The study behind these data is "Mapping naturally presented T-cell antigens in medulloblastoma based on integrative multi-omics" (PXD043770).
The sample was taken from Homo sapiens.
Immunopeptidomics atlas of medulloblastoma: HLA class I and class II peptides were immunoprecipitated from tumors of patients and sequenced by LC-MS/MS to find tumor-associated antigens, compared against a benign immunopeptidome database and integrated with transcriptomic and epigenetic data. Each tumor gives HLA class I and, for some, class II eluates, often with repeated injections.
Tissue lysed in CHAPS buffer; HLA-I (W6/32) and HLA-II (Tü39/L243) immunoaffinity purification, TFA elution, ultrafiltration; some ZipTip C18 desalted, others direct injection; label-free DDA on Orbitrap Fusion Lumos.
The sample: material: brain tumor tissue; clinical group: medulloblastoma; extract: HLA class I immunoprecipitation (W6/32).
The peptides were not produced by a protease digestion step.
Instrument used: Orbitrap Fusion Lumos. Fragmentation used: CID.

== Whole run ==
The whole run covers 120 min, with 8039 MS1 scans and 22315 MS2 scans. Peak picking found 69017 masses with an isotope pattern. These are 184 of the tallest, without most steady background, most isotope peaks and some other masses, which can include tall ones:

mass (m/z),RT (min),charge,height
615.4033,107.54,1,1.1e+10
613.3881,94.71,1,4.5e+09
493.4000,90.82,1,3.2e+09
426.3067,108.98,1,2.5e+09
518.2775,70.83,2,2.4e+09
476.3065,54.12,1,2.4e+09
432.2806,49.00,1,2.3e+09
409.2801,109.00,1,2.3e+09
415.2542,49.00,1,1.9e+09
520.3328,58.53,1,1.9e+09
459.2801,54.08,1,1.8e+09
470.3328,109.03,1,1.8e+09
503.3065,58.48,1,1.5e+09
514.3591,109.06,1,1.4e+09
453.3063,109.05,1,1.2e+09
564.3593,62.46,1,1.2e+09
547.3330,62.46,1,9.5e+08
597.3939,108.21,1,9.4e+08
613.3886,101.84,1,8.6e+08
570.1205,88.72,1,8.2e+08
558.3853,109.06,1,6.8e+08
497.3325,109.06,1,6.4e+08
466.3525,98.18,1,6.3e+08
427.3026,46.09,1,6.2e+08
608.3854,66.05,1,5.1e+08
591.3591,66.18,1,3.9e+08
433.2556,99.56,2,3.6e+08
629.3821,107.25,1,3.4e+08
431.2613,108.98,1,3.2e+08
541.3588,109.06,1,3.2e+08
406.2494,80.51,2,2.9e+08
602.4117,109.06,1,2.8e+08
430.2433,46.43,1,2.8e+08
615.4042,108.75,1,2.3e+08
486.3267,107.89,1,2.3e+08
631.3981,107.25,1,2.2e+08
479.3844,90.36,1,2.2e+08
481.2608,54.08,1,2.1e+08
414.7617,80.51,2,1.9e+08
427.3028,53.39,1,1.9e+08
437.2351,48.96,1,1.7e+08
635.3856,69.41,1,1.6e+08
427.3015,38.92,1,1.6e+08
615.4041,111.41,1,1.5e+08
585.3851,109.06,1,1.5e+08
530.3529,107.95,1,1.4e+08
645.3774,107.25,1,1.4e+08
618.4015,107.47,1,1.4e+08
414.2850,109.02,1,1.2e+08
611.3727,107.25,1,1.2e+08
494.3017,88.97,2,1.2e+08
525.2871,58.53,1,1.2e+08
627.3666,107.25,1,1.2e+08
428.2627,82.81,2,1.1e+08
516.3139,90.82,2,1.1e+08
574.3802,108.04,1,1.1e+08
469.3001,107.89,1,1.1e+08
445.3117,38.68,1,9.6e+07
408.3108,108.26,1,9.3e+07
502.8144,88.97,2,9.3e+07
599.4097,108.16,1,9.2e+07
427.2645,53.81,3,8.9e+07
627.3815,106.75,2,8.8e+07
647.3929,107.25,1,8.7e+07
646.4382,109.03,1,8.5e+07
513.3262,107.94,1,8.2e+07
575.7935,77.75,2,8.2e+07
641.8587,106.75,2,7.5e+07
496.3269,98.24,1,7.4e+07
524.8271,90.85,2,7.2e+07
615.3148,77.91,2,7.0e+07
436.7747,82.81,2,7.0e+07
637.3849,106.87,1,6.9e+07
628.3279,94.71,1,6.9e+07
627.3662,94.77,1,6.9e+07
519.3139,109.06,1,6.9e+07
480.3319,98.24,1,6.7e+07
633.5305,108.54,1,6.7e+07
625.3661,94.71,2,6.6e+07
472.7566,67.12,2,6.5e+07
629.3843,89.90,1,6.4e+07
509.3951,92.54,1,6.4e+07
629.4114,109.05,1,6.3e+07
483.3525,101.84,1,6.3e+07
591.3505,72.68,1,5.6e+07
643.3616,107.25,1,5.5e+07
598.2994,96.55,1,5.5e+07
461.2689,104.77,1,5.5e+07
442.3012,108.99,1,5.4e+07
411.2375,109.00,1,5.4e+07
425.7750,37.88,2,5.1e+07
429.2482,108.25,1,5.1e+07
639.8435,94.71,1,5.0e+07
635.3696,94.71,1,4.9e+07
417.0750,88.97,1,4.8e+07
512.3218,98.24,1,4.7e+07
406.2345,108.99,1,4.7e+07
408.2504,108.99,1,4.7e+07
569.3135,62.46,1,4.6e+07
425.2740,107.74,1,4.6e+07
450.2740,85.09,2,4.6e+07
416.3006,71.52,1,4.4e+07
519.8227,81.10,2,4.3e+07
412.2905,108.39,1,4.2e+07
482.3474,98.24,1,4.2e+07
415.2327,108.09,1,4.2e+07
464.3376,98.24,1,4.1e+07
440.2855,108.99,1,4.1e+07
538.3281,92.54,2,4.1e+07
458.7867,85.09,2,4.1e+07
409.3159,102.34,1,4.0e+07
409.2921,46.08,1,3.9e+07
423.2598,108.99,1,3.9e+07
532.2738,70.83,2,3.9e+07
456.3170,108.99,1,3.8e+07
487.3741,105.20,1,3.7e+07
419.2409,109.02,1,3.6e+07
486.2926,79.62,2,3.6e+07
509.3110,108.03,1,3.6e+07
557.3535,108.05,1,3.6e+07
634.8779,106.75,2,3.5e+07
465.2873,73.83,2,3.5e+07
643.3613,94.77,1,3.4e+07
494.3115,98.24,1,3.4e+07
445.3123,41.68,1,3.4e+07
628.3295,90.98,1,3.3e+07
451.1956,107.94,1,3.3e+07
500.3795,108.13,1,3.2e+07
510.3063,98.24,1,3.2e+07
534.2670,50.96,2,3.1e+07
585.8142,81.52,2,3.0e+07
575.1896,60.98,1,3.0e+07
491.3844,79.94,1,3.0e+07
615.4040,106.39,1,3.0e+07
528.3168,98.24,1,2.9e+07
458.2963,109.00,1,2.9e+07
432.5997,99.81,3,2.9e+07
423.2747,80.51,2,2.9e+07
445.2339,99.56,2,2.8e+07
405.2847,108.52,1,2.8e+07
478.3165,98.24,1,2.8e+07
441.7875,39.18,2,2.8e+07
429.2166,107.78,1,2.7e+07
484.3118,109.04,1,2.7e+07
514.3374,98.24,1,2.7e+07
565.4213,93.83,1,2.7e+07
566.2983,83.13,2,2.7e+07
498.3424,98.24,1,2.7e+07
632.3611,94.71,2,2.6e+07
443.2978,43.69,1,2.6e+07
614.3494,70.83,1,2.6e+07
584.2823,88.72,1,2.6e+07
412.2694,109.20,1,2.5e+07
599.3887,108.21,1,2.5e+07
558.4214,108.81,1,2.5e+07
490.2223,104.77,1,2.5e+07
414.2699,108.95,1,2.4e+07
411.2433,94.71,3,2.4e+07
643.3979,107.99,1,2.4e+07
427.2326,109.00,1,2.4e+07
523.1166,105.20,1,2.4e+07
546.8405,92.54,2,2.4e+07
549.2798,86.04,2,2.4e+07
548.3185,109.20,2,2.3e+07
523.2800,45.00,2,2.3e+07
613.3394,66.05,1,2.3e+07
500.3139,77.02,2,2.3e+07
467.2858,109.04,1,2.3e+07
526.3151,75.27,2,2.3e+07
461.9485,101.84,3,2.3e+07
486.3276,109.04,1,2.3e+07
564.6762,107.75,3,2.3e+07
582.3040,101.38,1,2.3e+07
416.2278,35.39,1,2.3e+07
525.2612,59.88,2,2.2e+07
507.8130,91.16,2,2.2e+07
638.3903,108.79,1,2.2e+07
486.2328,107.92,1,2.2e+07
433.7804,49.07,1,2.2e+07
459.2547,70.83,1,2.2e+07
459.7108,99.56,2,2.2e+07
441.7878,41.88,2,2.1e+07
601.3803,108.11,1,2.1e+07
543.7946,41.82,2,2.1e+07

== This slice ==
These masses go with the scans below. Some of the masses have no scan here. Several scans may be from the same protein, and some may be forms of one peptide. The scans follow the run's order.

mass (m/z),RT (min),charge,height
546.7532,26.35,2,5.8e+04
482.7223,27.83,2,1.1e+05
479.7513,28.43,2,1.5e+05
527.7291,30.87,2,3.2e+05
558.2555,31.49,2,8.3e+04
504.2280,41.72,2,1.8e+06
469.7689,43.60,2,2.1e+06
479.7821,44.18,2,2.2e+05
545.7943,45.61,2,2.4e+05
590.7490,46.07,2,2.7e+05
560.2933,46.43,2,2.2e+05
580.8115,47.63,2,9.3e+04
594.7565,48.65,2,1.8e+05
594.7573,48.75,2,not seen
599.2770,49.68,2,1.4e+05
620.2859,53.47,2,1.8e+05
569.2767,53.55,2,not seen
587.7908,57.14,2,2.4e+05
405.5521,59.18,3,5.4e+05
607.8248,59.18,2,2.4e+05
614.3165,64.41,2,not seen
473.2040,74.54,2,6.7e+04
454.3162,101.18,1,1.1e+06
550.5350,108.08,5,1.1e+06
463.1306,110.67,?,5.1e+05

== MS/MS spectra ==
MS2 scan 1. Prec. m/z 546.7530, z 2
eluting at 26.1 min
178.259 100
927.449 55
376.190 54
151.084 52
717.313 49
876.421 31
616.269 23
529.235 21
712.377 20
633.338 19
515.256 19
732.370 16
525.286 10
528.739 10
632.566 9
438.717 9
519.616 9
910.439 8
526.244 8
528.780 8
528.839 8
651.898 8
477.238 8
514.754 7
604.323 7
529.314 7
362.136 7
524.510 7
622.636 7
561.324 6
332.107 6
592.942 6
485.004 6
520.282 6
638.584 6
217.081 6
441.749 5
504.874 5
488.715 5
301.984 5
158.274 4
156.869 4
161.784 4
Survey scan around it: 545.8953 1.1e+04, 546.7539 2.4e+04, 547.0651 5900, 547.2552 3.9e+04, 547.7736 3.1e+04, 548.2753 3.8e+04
Peak annotations:
y3: 376.190
y4: 477.238
y5: 633.338
y7: 876.421
y7^2+: 438.717
b2: 217.081
b3: 332.107
b5: 616.269
b6: 717.313
b8: 927.449
prec-CH4SO^2+: 514.754
internal EDQR: 529.235
Potential peptides: {"SEDQRTPLM[Oxidation]": 0.98}
Source protein: Histone-lysine N-methyltransferase EHMT1 (EHMT1, Q9H9B1)

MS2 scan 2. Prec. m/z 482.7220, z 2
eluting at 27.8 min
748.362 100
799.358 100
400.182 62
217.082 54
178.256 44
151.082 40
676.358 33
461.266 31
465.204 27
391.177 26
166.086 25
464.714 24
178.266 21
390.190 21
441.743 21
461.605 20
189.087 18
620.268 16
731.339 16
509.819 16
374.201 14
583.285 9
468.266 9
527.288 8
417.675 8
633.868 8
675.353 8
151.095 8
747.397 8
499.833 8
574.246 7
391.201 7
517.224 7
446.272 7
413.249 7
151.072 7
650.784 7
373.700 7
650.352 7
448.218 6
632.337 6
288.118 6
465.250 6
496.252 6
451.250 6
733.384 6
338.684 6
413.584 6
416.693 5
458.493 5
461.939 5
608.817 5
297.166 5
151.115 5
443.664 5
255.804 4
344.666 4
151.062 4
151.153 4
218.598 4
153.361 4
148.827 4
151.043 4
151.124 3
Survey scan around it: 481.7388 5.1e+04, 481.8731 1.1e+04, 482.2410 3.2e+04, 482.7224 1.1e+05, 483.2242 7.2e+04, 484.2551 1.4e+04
Peak annotations:
y1: 166.086
y3: 391.201
y4: 448.218
y6: 620.268
y7: 748.362
b2: 217.082
b5: 517.224
b6: 574.246
b8: 799.358
b8^2+: 400.182
y7-NH3: 731.339
b8-H2O^2+: 391.177
a2: 189.087
Potential peptides: {"SEKDGGPQF": 0.90, "TDNKDPQF": 0.05}
Source protein: Protein YIPF6 (YIPF6, Q96EC8)

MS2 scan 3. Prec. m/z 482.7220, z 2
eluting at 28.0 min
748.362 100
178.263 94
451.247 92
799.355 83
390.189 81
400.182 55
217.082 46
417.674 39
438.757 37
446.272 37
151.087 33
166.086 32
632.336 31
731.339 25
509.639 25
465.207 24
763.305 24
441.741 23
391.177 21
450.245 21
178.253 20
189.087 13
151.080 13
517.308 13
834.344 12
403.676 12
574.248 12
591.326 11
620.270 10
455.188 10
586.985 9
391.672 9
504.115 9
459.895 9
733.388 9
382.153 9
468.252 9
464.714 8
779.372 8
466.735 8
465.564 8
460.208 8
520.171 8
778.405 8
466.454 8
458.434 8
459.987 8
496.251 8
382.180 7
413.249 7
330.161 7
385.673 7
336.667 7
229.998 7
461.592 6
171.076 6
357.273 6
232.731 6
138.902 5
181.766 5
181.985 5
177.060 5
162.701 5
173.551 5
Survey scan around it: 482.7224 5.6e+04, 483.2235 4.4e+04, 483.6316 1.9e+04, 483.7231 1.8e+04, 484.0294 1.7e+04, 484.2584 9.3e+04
Peak annotations:
y1: 166.086
y6: 748.362
b2: 217.082
b5: 574.248
b7: 799.355
b7^2+: 400.182
y6-NH3: 731.339
b7-H2O^2+: 391.177
b7-NH3^2+: 391.672
a2: 189.087
Potential peptides: {"TDNKDPQF": 0.35, "SEKDGGPQF": 0.25}

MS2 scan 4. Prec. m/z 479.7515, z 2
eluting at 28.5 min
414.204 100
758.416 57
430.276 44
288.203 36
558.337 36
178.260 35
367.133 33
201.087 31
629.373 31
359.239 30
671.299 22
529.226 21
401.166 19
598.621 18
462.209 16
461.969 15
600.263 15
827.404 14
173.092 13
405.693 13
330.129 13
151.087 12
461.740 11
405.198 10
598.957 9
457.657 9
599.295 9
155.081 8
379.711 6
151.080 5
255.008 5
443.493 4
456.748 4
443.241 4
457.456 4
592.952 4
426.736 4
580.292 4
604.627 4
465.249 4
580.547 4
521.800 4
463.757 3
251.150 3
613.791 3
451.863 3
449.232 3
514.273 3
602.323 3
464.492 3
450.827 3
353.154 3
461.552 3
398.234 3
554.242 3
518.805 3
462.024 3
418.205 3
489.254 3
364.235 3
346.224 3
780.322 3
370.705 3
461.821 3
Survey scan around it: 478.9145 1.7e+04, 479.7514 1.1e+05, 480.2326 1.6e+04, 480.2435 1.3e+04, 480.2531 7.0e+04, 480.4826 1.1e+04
Peak annotations:
y2: 288.203
y3: 359.239
y4: 430.276
y5: 558.337
y6: 629.373
y7: 758.416
y7^2+: 379.711
b2: 201.087
b3: 330.129
b4: 401.166
b5: 529.226
b6: 600.263
b7: 671.299
b8: 827.404
b8^2+: 414.204
y7-H2O^2+: 370.705
b8-H2O^2+: 405.198
b8-NH3^2+: 405.693
a2: 173.092
Potential peptides: {"AEEAQAARL": 0.99}
Source protein: Periaxin (PRX, Q9BXM0)

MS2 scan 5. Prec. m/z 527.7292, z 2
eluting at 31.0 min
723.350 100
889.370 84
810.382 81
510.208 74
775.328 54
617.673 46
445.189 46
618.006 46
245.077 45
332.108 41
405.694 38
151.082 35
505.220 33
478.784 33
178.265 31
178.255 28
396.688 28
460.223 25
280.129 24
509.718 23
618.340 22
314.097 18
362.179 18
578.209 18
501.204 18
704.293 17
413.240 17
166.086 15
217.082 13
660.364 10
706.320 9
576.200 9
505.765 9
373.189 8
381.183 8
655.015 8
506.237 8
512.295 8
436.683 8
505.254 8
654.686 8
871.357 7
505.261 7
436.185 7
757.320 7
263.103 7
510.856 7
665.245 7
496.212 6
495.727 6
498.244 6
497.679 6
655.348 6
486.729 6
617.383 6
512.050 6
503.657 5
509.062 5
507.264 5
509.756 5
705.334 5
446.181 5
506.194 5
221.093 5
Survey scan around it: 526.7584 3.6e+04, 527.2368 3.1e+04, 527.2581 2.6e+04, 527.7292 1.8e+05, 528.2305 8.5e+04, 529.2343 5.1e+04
Peak annotations:
y1: 166.086
y2: 280.129
y6: 723.350
y6^2+: 362.179
y7: 810.382
y7^2+: 405.694
b2: 245.077
b3: 332.108
b5: 576.200
b6: 704.293
b7: 775.328
b8: 889.370
b8^2+: 445.189
y2-NH3: 263.103
y6-NH3: 706.320
y7-H2O^2+: 396.688
b3-H2O: 314.097
b7-H2O: 757.320
b8-H2O: 871.357
b8-H2O^2+: 436.185
a2: 217.082
prec-CH4SO^2+: 495.727
internal PM[Oxidation]K: 373.189
internal SPM[Oxidation]K: 460.223
b8-H2O^2+ 13C: 436.683
Potential peptides: {"DESPM[Oxidation]KANF": 0.99}
Source protein: Protein transport protein Sec24A (SEC24A, O95486)

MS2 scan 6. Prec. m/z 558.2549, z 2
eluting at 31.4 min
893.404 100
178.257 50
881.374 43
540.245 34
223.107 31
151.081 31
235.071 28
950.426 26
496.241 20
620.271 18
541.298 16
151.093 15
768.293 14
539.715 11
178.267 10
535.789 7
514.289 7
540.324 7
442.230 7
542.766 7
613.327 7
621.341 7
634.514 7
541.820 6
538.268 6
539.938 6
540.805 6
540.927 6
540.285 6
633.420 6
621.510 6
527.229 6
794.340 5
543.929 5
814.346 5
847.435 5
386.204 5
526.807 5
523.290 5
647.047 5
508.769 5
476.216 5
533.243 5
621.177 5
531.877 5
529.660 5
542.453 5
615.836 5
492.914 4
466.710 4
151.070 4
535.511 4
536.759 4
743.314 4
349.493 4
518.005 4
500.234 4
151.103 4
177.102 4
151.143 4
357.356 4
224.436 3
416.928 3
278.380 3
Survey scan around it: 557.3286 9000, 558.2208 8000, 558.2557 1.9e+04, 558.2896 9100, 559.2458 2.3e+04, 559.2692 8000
Peak annotations:
y2: 223.107
y5: 496.241
b3: 386.204
b5: 620.271
b7: 794.340
b8: 893.404
b9: 950.426
b9-H2O^2+: 466.710
Potential peptides: {"KEQSM[Oxidation]SSVGF": 0.99}
Source protein: Ganglioside-induced differentiation-associated protein 2 (GDAP2, Q9NXN4)

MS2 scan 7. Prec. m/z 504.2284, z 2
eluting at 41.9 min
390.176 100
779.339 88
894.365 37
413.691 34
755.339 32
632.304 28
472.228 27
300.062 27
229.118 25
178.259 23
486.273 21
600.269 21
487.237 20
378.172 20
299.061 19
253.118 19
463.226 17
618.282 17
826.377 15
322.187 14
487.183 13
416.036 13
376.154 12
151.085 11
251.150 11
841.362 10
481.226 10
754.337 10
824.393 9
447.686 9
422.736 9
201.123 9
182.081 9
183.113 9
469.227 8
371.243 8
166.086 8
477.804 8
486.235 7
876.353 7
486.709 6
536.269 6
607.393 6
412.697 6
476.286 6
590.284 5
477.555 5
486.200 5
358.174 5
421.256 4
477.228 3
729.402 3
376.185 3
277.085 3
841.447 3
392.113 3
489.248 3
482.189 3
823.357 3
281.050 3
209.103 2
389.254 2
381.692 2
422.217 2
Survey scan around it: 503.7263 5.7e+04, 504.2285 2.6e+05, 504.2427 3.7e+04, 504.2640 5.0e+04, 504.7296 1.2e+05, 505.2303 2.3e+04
Peak annotations:
y1: 182.081
y2: 253.118
y3: 390.176
y5: 632.304
y6: 779.339
y7: 894.365
y7^2+: 447.686
b2: 229.118
b3: 376.154
b5: 618.282
b6: 755.339
b6^2+: 378.172
b7: 826.377
b7^2+: 413.691
y7-H2O: 876.353
b4-H2O: 487.183
b5-H2O: 600.269
a2: 201.123
a5: 590.284
prec-CH4SO^2+: 472.228
internal HA: 209.103
internal IH: 251.150
internal M[Oxidation]E: 277.085
internal IHA: 322.187
internal DM[Oxidation]E: 392.113
Potential peptides: {"LDM[Oxidation]EIHAY": 0.99}
Source protein: Prelamin-A/C (LMNA, P02545)

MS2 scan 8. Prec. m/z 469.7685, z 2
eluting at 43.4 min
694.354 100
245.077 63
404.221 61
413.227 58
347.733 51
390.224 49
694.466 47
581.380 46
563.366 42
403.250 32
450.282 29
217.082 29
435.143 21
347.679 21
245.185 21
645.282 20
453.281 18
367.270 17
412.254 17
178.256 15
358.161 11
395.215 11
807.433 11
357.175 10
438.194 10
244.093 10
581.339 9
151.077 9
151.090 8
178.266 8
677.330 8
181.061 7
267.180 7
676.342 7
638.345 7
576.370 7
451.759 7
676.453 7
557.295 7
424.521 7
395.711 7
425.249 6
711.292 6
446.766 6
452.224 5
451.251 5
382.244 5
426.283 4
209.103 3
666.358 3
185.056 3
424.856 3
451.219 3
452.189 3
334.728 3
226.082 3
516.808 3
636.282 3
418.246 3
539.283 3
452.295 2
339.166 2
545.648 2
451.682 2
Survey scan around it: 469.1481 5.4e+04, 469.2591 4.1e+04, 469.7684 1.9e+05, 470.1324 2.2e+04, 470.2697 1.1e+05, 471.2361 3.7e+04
Peak annotations:
y2: 245.185
y3: 382.244
y4: 453.281
y5: 581.380
y6: 694.466
y6^2+: 347.733
y7^2+: 412.254
b2: 245.077
b3: 358.161
b5: 557.295
b6: 694.354
b6^2+: 347.679
b7: 807.433
b7^2+: 404.221
y7-H2O^2+: 403.250
b5-H2O: 539.283
b6-H2O: 676.342
b6-NH3: 677.330
b6-NH3^2+: 339.166
b7-H2O^2+: 395.215
b7-NH3^2+: 395.711
a2: 217.082
a6: 666.358
internal AH: 209.103
internal IKAH: 450.282
Potential peptides: {"DEIKAHLL": 0.99}
Source protein: Spectrin beta chain, erythrocytic (SPTB, P11277)

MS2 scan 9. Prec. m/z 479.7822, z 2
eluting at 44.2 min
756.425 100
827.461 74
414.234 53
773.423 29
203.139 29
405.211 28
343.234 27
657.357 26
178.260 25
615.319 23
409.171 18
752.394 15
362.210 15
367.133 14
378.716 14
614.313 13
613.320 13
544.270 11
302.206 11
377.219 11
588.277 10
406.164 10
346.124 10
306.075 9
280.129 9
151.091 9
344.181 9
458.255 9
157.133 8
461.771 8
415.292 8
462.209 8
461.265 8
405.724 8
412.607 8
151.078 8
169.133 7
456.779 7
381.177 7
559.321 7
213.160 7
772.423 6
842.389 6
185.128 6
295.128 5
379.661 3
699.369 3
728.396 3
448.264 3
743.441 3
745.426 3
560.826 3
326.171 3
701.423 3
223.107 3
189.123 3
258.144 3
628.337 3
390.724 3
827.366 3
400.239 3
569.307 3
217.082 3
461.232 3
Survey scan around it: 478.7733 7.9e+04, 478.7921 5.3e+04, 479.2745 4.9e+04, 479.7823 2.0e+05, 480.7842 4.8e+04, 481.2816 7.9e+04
Peak annotations:
y2: 203.139
y3: 302.206
y4: 415.292
y7: 701.423
b2: 258.144
b5: 544.270
b6: 657.357
b7: 756.425
b7^2+: 378.716
b8: 827.461
b8^2+: 414.234
y2-H2O: 185.128
b8-NH3^2+: 405.724
internal IV: 213.160
Potential peptides: {"KETGQIVAI": 0.99}
Source protein: Serine/threonine-protein kinase 4 (STK4, Q13043)

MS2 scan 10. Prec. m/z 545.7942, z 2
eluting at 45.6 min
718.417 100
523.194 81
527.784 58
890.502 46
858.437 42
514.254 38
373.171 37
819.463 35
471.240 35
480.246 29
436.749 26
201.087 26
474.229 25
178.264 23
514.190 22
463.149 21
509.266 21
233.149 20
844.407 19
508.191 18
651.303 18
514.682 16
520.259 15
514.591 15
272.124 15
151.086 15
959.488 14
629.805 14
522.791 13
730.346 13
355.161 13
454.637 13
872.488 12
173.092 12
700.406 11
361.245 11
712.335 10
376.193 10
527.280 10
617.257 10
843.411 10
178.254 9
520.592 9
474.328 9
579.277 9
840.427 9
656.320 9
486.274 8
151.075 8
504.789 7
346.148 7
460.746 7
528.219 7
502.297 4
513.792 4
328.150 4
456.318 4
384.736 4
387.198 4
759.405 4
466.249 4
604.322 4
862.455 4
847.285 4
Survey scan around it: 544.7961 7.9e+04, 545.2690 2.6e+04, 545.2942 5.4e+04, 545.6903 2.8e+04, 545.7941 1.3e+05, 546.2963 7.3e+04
Peak annotations:
y2: 233.149
y3: 361.245
y4: 474.328
y6: 718.417
y7: 819.463
y8: 890.502
b2: 201.087
b3: 272.124
b4: 373.171
b6: 617.257
b7: 730.346
b8: 858.437
b9: 959.488
b9^2+: 480.246
y4-H2O: 456.318
y6-H2O: 700.406
y8-H2O: 872.488
y8-H2O^2+: 436.749
b4-H2O: 355.161
b7-H2O: 712.335
b8-H2O: 840.427
b9-H2O^2+: 471.240
a2: 173.092
prec-CH4SO^2+: 513.792
internal PM[Oxidation]LK: 486.274
Potential peptides: {"AEATPM[Oxidation]LKTL": 0.99}
Source protein: CYFIP-related Rac1 interactor A (CYRIA, Q9H0Q0) (or a close relative)

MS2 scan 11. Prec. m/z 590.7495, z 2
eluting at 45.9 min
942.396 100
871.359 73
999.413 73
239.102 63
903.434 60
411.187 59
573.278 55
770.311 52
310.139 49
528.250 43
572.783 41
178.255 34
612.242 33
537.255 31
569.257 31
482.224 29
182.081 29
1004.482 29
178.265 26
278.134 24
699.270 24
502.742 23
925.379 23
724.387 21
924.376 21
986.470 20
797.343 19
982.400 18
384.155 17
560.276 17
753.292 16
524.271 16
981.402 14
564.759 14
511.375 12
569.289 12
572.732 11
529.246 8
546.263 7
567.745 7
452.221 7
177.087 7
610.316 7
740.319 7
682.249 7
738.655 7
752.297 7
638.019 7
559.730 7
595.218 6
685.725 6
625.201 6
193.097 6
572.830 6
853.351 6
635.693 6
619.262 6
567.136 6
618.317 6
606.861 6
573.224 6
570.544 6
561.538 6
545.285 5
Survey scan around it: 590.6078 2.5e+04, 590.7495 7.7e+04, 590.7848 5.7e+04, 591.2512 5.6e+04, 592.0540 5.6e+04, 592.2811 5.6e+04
Peak annotations:
y1: 182.081
y2: 239.102
y3: 310.139
y4: 411.187
y5: 482.224
y6: 569.257
y8: 740.319
y9: 797.343
b3: 384.155
b6: 612.242
b7: 699.270
b8: 770.311
b9: 871.359
b10: 942.396
b11: 999.413
b6-NH3: 595.218
b7-NH3: 682.249
b8-H2O: 752.297
b9-H2O: 853.351
b10-H2O: 924.376
b11-H2O: 981.402
a2: 193.097
b10-H2O 13C: 925.379
Potential peptides: {"YGYGGNSATAGY": 0.99}
Source protein: Interleukin enhancer-binding factor 3 (ILF3, Q12906)

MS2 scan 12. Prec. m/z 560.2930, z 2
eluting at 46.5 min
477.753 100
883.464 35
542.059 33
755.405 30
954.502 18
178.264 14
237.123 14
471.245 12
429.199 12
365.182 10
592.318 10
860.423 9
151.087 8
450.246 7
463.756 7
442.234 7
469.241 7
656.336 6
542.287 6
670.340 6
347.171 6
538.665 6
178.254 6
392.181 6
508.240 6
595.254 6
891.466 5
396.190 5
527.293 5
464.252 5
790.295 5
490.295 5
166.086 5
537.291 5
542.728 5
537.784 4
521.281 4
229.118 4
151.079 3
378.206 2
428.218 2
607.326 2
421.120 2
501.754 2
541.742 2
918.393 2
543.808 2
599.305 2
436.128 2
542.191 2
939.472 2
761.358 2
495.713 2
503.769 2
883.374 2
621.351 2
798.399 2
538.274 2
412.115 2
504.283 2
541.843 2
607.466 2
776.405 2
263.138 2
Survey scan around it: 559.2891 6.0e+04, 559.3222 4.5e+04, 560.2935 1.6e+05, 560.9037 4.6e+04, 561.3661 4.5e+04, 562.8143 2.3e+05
Peak annotations:
y1: 166.086
y4: 450.246
y5: 521.281
y6: 592.318
y9: 891.466
b2: 229.118
b4: 429.199
b6: 599.305
b7: 670.340
b9: 798.399
b10: 954.502
b10^2+: 477.753
y10-H2O^2+: 501.754
b10-NH3^2+: 469.241
Potential peptides: {"VEAEVAAGARF": 0.85, "PVHHQAQRF": 0.15}
Source protein: Periaxin (PRX, Q9BXM0)
Apparently also in the isolation window: REIQEVQAF, 2+, precursor 560.29. Ions: y2 237.123, y3 365.182, y4 464.252, b4 527.293, b5 656.336, b6 755.405, b7 883.464

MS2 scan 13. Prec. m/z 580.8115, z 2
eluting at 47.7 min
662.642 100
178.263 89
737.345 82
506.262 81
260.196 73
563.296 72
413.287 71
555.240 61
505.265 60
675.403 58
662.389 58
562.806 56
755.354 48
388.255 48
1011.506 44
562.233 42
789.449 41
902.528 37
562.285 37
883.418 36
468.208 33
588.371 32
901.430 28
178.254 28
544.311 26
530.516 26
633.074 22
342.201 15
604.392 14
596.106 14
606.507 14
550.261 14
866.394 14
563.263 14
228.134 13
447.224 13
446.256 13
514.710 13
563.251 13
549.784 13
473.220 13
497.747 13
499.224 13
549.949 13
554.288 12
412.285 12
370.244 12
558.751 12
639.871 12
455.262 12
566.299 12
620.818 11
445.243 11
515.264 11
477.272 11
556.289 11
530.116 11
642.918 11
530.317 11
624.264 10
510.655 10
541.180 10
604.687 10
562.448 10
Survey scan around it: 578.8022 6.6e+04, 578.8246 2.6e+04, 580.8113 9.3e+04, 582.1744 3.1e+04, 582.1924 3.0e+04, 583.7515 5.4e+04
Peak annotations:
y2: 260.196
y3: 388.255
y5: 588.371
y6: 675.403
y7: 789.449
y8: 902.528
b8: 901.430
b9^2+: 515.264
y3-H2O: 370.244
b4-H2O: 468.208
b5-H2O: 555.240
b7-H2O: 755.354
b8-H2O: 883.418
b9-H2O: 1011.506
b9-H2O^2+: 506.262
Potential peptides: {"EELNSSIQKL": 0.99}
Source protein: Coiled-coil domain-containing protein 28A (CCDC28A, Q8IWP9)

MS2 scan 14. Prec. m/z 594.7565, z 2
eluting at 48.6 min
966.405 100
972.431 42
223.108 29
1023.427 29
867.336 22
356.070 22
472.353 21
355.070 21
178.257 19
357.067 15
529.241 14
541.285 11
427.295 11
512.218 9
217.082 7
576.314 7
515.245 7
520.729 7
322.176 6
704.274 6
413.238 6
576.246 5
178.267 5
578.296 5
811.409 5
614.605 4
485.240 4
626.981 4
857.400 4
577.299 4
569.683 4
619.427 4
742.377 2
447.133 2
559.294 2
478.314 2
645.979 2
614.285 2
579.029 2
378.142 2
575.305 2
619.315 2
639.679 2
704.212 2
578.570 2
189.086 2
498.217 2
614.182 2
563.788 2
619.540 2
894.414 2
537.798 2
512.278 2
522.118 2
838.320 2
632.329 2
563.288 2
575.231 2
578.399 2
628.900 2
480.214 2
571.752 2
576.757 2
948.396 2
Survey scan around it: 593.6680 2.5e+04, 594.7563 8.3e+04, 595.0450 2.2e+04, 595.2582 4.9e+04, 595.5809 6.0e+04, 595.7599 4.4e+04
Peak annotations:
y2: 223.108
y3: 322.176
y4: 485.240
y5: 614.285
y6: 742.377
y7: 857.400
y8: 972.431
b2: 217.082
b4: 447.133
b5: 575.231
b6: 704.274
b7: 867.336
b8: 966.405
b9: 1023.427
b9^2+: 512.218
b8-H2O: 948.396
a2: 189.086
Potential peptides: {"SEDDKEYVGF": 0.99}
Source protein: Septin-4 (SEPTIN4, O43236)

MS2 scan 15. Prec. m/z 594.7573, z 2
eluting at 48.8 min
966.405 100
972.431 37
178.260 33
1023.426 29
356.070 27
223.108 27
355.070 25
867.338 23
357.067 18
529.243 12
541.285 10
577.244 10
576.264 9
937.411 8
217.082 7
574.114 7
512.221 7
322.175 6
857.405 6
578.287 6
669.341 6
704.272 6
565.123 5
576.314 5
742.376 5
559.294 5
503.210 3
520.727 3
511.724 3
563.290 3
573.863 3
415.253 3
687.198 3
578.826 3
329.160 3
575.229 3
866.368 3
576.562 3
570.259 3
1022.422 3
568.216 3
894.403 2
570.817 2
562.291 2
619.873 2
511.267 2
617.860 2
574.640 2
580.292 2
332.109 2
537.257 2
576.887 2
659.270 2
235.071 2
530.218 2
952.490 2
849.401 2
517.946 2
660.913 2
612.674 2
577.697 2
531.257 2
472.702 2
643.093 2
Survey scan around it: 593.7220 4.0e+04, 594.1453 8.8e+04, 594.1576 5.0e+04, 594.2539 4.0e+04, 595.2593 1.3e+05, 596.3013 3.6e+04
Same precursor as scan 14 and at about the same time. The peaks in common include that scan's b8, b9, b9^2+, y2, y3, y6, y7 and y8.
Peak annotations:
y2: 223.108
y3: 322.175
y6: 742.376
y7: 857.405
y8: 972.431
b2: 217.082
b3: 332.109
b5: 575.229
b6: 704.272
b7: 867.338
b8: 966.405
b9: 1023.426
b9^2+: 512.221
b9-H2O^2+: 503.210
Potential peptides: {"SEDDKEYVGF": 0.99}
Source protein: Septin-4 (SEPTIN4, O43236)

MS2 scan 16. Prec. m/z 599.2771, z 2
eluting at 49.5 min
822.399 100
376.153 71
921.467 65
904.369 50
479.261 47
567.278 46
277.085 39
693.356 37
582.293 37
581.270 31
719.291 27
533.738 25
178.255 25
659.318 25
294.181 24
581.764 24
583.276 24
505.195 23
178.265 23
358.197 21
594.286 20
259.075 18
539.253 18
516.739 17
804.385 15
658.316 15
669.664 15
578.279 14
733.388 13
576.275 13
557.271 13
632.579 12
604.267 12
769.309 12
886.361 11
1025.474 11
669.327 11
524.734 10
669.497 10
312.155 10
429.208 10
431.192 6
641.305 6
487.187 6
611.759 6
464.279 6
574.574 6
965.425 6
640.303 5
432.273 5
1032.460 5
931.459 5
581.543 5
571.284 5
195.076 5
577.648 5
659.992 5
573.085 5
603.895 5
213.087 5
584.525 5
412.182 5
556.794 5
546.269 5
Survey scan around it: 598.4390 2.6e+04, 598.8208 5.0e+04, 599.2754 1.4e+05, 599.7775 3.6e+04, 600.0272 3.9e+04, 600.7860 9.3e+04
Peak annotations:
y2: 294.181
y4: 479.261
y5: 594.286
y6: 693.356
y7: 822.399
y8: 921.467
b2: 277.085
b3: 376.153
b4: 505.195
b5: 604.267
b6: 719.291
b8: 904.369
b9: 1032.460
b9^2+: 516.739
y5-H2O: 576.275
y7-H2O: 804.385
b2-CH4SO: 213.087
b2-H2O: 259.075
b3-CH4SO: 312.155
b4-H2O: 487.187
b8-H2O: 886.361
prec-CH4SO^2+: 567.278
internal DGQK: 429.208
Potential peptides: {"M[Oxidation]EVEVDGQKF": 0.99}
Source protein: Interleukin enhancer-binding factor 3 (ILF3, Q12906) (or a close relative)

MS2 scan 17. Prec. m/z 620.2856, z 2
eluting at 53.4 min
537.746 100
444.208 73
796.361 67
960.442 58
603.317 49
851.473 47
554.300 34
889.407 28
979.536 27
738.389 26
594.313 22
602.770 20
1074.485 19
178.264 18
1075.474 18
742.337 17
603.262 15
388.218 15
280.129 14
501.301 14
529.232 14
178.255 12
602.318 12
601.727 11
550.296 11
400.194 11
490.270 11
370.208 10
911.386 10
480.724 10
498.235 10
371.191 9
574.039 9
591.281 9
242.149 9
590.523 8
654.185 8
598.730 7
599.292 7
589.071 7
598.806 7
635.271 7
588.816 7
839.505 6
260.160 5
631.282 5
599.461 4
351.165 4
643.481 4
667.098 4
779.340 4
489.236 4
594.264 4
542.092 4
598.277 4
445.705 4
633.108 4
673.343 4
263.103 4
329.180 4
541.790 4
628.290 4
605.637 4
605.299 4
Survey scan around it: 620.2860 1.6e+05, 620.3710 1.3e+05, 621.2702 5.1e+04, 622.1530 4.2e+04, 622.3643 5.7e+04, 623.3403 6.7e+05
Peak annotations:
y2: 280.129
y3: 351.165
y4: 498.235
y7: 796.361
y8: 911.386
b3: 329.180
b4: 444.208
b6: 628.290
b7: 742.337
b8: 889.407
b9: 960.442
b9^2+: 480.724
b10: 1074.485
b10^2+: 537.746
y2-NH3: 263.103
y7-NH3: 779.340
b10-NH3^2+: 529.232
internal PSNFAN: 631.282
Potential peptides: {"KEADPSNFANF": 0.99}
Source protein: Epidermal growth factor receptor substrate 15 (EPS15, P42566)
Apparently also in the isolation window: RENPQLLQQI, 2+, precursor 619.85. Ions: y2 260.160, y3 388.218, b3 400.194, y4 501.301, b6 738.389, b7 851.473, b8 979.536

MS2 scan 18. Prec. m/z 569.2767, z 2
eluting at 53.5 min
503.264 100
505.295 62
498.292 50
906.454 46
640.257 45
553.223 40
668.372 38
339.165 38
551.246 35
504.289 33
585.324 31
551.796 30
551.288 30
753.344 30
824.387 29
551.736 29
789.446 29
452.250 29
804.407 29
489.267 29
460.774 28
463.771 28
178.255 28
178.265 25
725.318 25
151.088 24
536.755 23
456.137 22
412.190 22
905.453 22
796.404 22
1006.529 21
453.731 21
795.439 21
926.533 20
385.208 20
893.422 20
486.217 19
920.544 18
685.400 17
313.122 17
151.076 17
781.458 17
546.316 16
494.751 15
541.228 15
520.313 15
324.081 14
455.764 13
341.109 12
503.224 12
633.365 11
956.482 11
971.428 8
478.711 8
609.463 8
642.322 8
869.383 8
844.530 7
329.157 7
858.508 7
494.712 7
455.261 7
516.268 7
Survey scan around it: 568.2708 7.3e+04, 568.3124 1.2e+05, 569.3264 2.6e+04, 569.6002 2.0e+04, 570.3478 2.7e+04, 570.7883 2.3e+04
Peak annotations:
y4: 553.223
y5: 640.257
y6: 753.344
b4: 385.208
b5: 498.292
b6: 585.324
Potential peptides: {"AEAILSNQEY": 0.90}
Source protein: Spectrin beta chain, erythrocytic (SPTB, P11277)

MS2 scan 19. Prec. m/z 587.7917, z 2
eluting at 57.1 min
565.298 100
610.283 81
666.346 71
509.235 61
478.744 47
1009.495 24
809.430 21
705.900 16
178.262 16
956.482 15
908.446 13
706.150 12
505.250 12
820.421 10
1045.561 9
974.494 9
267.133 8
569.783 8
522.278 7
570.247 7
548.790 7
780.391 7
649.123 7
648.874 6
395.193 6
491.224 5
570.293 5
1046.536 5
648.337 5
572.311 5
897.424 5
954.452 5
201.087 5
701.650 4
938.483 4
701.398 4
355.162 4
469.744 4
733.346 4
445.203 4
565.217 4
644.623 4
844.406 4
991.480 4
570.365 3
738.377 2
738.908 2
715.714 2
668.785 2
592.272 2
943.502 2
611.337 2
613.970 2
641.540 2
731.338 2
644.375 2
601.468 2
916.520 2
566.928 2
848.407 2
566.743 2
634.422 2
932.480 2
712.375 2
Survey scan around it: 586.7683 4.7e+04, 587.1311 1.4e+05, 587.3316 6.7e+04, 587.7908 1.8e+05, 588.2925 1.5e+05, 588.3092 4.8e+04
Peak annotations:
y2: 267.133
y3: 395.193
y4: 509.235
y5: 610.283
y7: 820.421
y9: 974.494
b2: 201.087
b4: 355.162
b6: 565.298
b7: 666.346
b8: 780.391
b9: 908.446
b10: 1009.495
y4-H2O: 491.224
y5-H2O: 592.272
y9-H2O: 956.482
b7-H2O: 648.337
b10-H2O: 991.480
internal TNQT: 445.203
Potential peptides: {"AEPGPITNQTF": 0.99}
Source protein: Ubiquitin carboxyl-terminal hydrolase 20 (USP20, Q9Y2K6)

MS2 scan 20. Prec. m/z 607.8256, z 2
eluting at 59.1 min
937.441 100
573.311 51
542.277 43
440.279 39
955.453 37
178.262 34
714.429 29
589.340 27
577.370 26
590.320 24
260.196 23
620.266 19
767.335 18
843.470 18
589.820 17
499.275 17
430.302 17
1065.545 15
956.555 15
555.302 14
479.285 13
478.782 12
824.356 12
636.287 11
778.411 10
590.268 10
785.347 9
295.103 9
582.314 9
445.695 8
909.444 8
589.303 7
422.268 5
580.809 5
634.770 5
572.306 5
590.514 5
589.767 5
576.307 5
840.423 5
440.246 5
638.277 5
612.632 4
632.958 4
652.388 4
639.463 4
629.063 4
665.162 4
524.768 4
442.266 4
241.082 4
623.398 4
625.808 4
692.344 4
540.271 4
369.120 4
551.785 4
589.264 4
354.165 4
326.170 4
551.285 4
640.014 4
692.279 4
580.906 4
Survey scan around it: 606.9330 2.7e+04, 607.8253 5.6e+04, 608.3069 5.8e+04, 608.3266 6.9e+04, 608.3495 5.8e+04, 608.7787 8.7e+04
Peak annotations:
y2: 260.196
y4: 430.302
y5: 577.370
y6: 714.429
y7: 843.470
y8: 956.555
y8^2+: 478.782
b5: 638.277
b6: 785.347
b8: 955.453
b9^2+: 542.277
b2-H2O: 241.082
b3-H2O: 354.165
b5-H2O: 620.266
b6-H2O: 767.335
b7-H2O: 824.356
b8-H2O: 937.441
b9-H2O: 1065.545
y8^2+ 13C: 479.285
Potential peptides: {"EEIEHFGIKI": 0.99}
Source protein: Septin-4 (SEPTIN4, O43236)

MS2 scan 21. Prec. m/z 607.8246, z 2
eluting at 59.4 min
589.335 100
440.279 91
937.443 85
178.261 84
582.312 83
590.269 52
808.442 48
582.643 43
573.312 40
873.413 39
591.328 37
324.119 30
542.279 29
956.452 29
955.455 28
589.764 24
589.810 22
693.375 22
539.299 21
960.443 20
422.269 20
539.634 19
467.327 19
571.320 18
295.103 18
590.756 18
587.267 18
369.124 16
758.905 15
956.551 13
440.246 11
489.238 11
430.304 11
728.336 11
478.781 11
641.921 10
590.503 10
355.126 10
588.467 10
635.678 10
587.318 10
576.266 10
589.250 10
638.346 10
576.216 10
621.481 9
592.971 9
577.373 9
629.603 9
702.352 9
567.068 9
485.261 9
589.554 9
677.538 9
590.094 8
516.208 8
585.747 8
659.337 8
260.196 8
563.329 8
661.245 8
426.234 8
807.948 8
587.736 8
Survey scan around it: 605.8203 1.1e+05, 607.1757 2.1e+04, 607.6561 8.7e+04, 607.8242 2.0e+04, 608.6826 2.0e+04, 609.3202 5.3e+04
The same precursor as scan 20 and at about the same time. Shared peaks include scan 20's b8, b9^2+, y2, y4, y5, y8 and y8^2+.
Peak annotations:
y2: 260.196
y4: 430.304
y5: 577.373
y8: 956.551
y8^2+: 478.781
b8: 955.455
b9^2+: 542.279
b8-H2O: 937.443
b8 13C: 956.452
Potential peptides: {"EEIEHFGIKI": 0.90}
Source protein: Septin-4 (SEPTIN4, O43236)

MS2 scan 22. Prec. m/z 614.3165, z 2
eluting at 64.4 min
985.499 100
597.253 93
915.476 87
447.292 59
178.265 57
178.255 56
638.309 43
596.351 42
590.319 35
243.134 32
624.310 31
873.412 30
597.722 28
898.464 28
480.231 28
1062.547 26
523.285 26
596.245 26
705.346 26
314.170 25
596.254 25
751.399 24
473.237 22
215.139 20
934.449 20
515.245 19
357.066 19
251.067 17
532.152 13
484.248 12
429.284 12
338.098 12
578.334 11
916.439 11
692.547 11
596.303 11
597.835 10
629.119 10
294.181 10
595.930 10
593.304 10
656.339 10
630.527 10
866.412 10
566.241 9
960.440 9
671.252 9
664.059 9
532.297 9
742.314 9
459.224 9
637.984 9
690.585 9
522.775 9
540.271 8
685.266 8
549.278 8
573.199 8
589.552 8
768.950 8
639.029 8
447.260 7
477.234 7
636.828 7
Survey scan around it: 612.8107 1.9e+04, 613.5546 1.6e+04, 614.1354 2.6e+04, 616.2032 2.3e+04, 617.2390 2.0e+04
Peak annotations:
y2: 294.181
y4: 523.285
y5: 638.309
y6: 751.399
y7: 898.464
y8: 985.499
b2: 243.134
b4: 477.234
b5: 590.319
b6: 705.346
b8: 934.449
b9: 1062.547
y8-H2O^2+: 484.248
b4-H2O: 459.224
b8-H2O: 916.439
b9-H2O^2+: 522.775
a2: 215.139
internal DTQK: 473.237
Potential peptides: {"LESFIDTQKF": 0.99}
Source protein: DNA replication licensing factor MCM2 (MCM2, P49736)

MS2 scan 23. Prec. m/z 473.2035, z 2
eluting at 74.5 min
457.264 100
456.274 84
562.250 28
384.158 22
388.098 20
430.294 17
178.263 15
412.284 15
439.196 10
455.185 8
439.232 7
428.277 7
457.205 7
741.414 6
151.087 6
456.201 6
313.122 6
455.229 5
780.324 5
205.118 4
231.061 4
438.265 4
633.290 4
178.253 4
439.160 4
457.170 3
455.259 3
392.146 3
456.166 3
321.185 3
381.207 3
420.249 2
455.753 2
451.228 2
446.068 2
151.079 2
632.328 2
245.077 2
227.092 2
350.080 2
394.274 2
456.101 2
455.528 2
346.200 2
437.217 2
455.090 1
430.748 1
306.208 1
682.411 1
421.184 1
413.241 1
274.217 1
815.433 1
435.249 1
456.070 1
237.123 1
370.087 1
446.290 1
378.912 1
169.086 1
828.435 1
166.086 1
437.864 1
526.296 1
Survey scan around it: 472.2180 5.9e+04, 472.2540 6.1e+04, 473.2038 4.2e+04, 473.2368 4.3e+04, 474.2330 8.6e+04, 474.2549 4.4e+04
Peak annotations:
y1: 166.086
y2: 313.122
y3: 384.158
b2: 245.077
b3: 392.146
b5: 562.250
b6: 633.290
b7: 780.324
Potential peptides: {"DEFAVAM[Oxidation]F": 0.99}
Source protein: Epidermal growth factor receptor substrate 15 (EPS15, P42566)

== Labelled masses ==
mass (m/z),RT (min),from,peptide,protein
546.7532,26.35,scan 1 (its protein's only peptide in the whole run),SEDQRTPLM[Oxidation],EHMT1 (rests on one peptide)
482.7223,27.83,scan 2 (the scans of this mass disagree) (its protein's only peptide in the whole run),SEKDGGPQF,YIPF6 (rests on one peptide)
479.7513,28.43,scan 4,AEEAQAARL,PRX
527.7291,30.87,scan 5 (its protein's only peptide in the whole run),DESPM[Oxidation]KANF,SEC24A (rests on one peptide)
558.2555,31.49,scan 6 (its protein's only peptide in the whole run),KEQSM[Oxidation]SSVGF,GDAP2 (rests on one peptide)
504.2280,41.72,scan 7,LDM[Oxidation]EIHAY,LMNA
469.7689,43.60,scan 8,DEIKAHLL,SPTB
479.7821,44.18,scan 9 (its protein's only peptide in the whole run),KETGQIVAI,STK4 (rests on one peptide)
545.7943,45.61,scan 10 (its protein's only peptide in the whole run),AEATPM[Oxidation]LKTL,CYRIA (or a close relative) (rests on one peptide)
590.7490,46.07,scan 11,YGYGGNSATAGY,ILF3
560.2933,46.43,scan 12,VEAEVAAGARF,PRX
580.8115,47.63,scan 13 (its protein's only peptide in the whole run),EELNSSIQKL,CCDC28A (rests on one peptide)
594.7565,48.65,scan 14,SEDDKEYVGF,SEPTIN4
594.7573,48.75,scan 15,SEDDKEYVGF,SEPTIN4
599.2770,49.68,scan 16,M[Oxidation]EVEVDGQKF,ILF3 (or a close relative)
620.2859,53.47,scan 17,KEADPSNFANF,EPS15
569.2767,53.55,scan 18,AEAILSNQEY,SPTB
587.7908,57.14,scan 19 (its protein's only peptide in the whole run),AEPGPITNQTF,USP20 (rests on one peptide)
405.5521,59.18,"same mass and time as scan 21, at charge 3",EEIEHFGIKI,SEPTIN4
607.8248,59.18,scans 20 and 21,EEIEHFGIKI,SEPTIN4
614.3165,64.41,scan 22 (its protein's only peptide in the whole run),LESFIDTQKF,MCM2 (rests on one peptide)
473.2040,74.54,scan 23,DEFAVAM[Oxidation]F,EPS15
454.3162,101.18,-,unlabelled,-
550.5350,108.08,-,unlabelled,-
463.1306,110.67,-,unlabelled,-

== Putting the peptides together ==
- Scans 4 and 12: 2 peptides of Periaxin (PRX, Q9BXM0). These scans cover residues 199-207 and 219-229 of its 1461 residues.
- Scans 8 and 18: 2 peptides of Spectrin beta chain, erythrocytic (SPTB, P11277). These scans cover residues 545-552 and 1180-1189 of its 2137 residues.
- Scans 11 and 16: 2 peptides of Interleukin enhancer-binding factor 3 (ILF3, Q12906). These scans cover residues 557-566 and 675-686 of its 894 residues. 1 of the peptides could also come from a close relative.
- Scans 14, 15, 20 and 21: 2 peptides of Septin-4 (SEPTIN4, O43236). These scans cover residues 118-127 and 308-317 of its 478 residues.
- Scans 17 and 23: 2 peptides of Epidermal growth factor receptor substrate 15 (EPS15, P42566). These scans cover residues 183-190 and 836-846 of its 896 residues.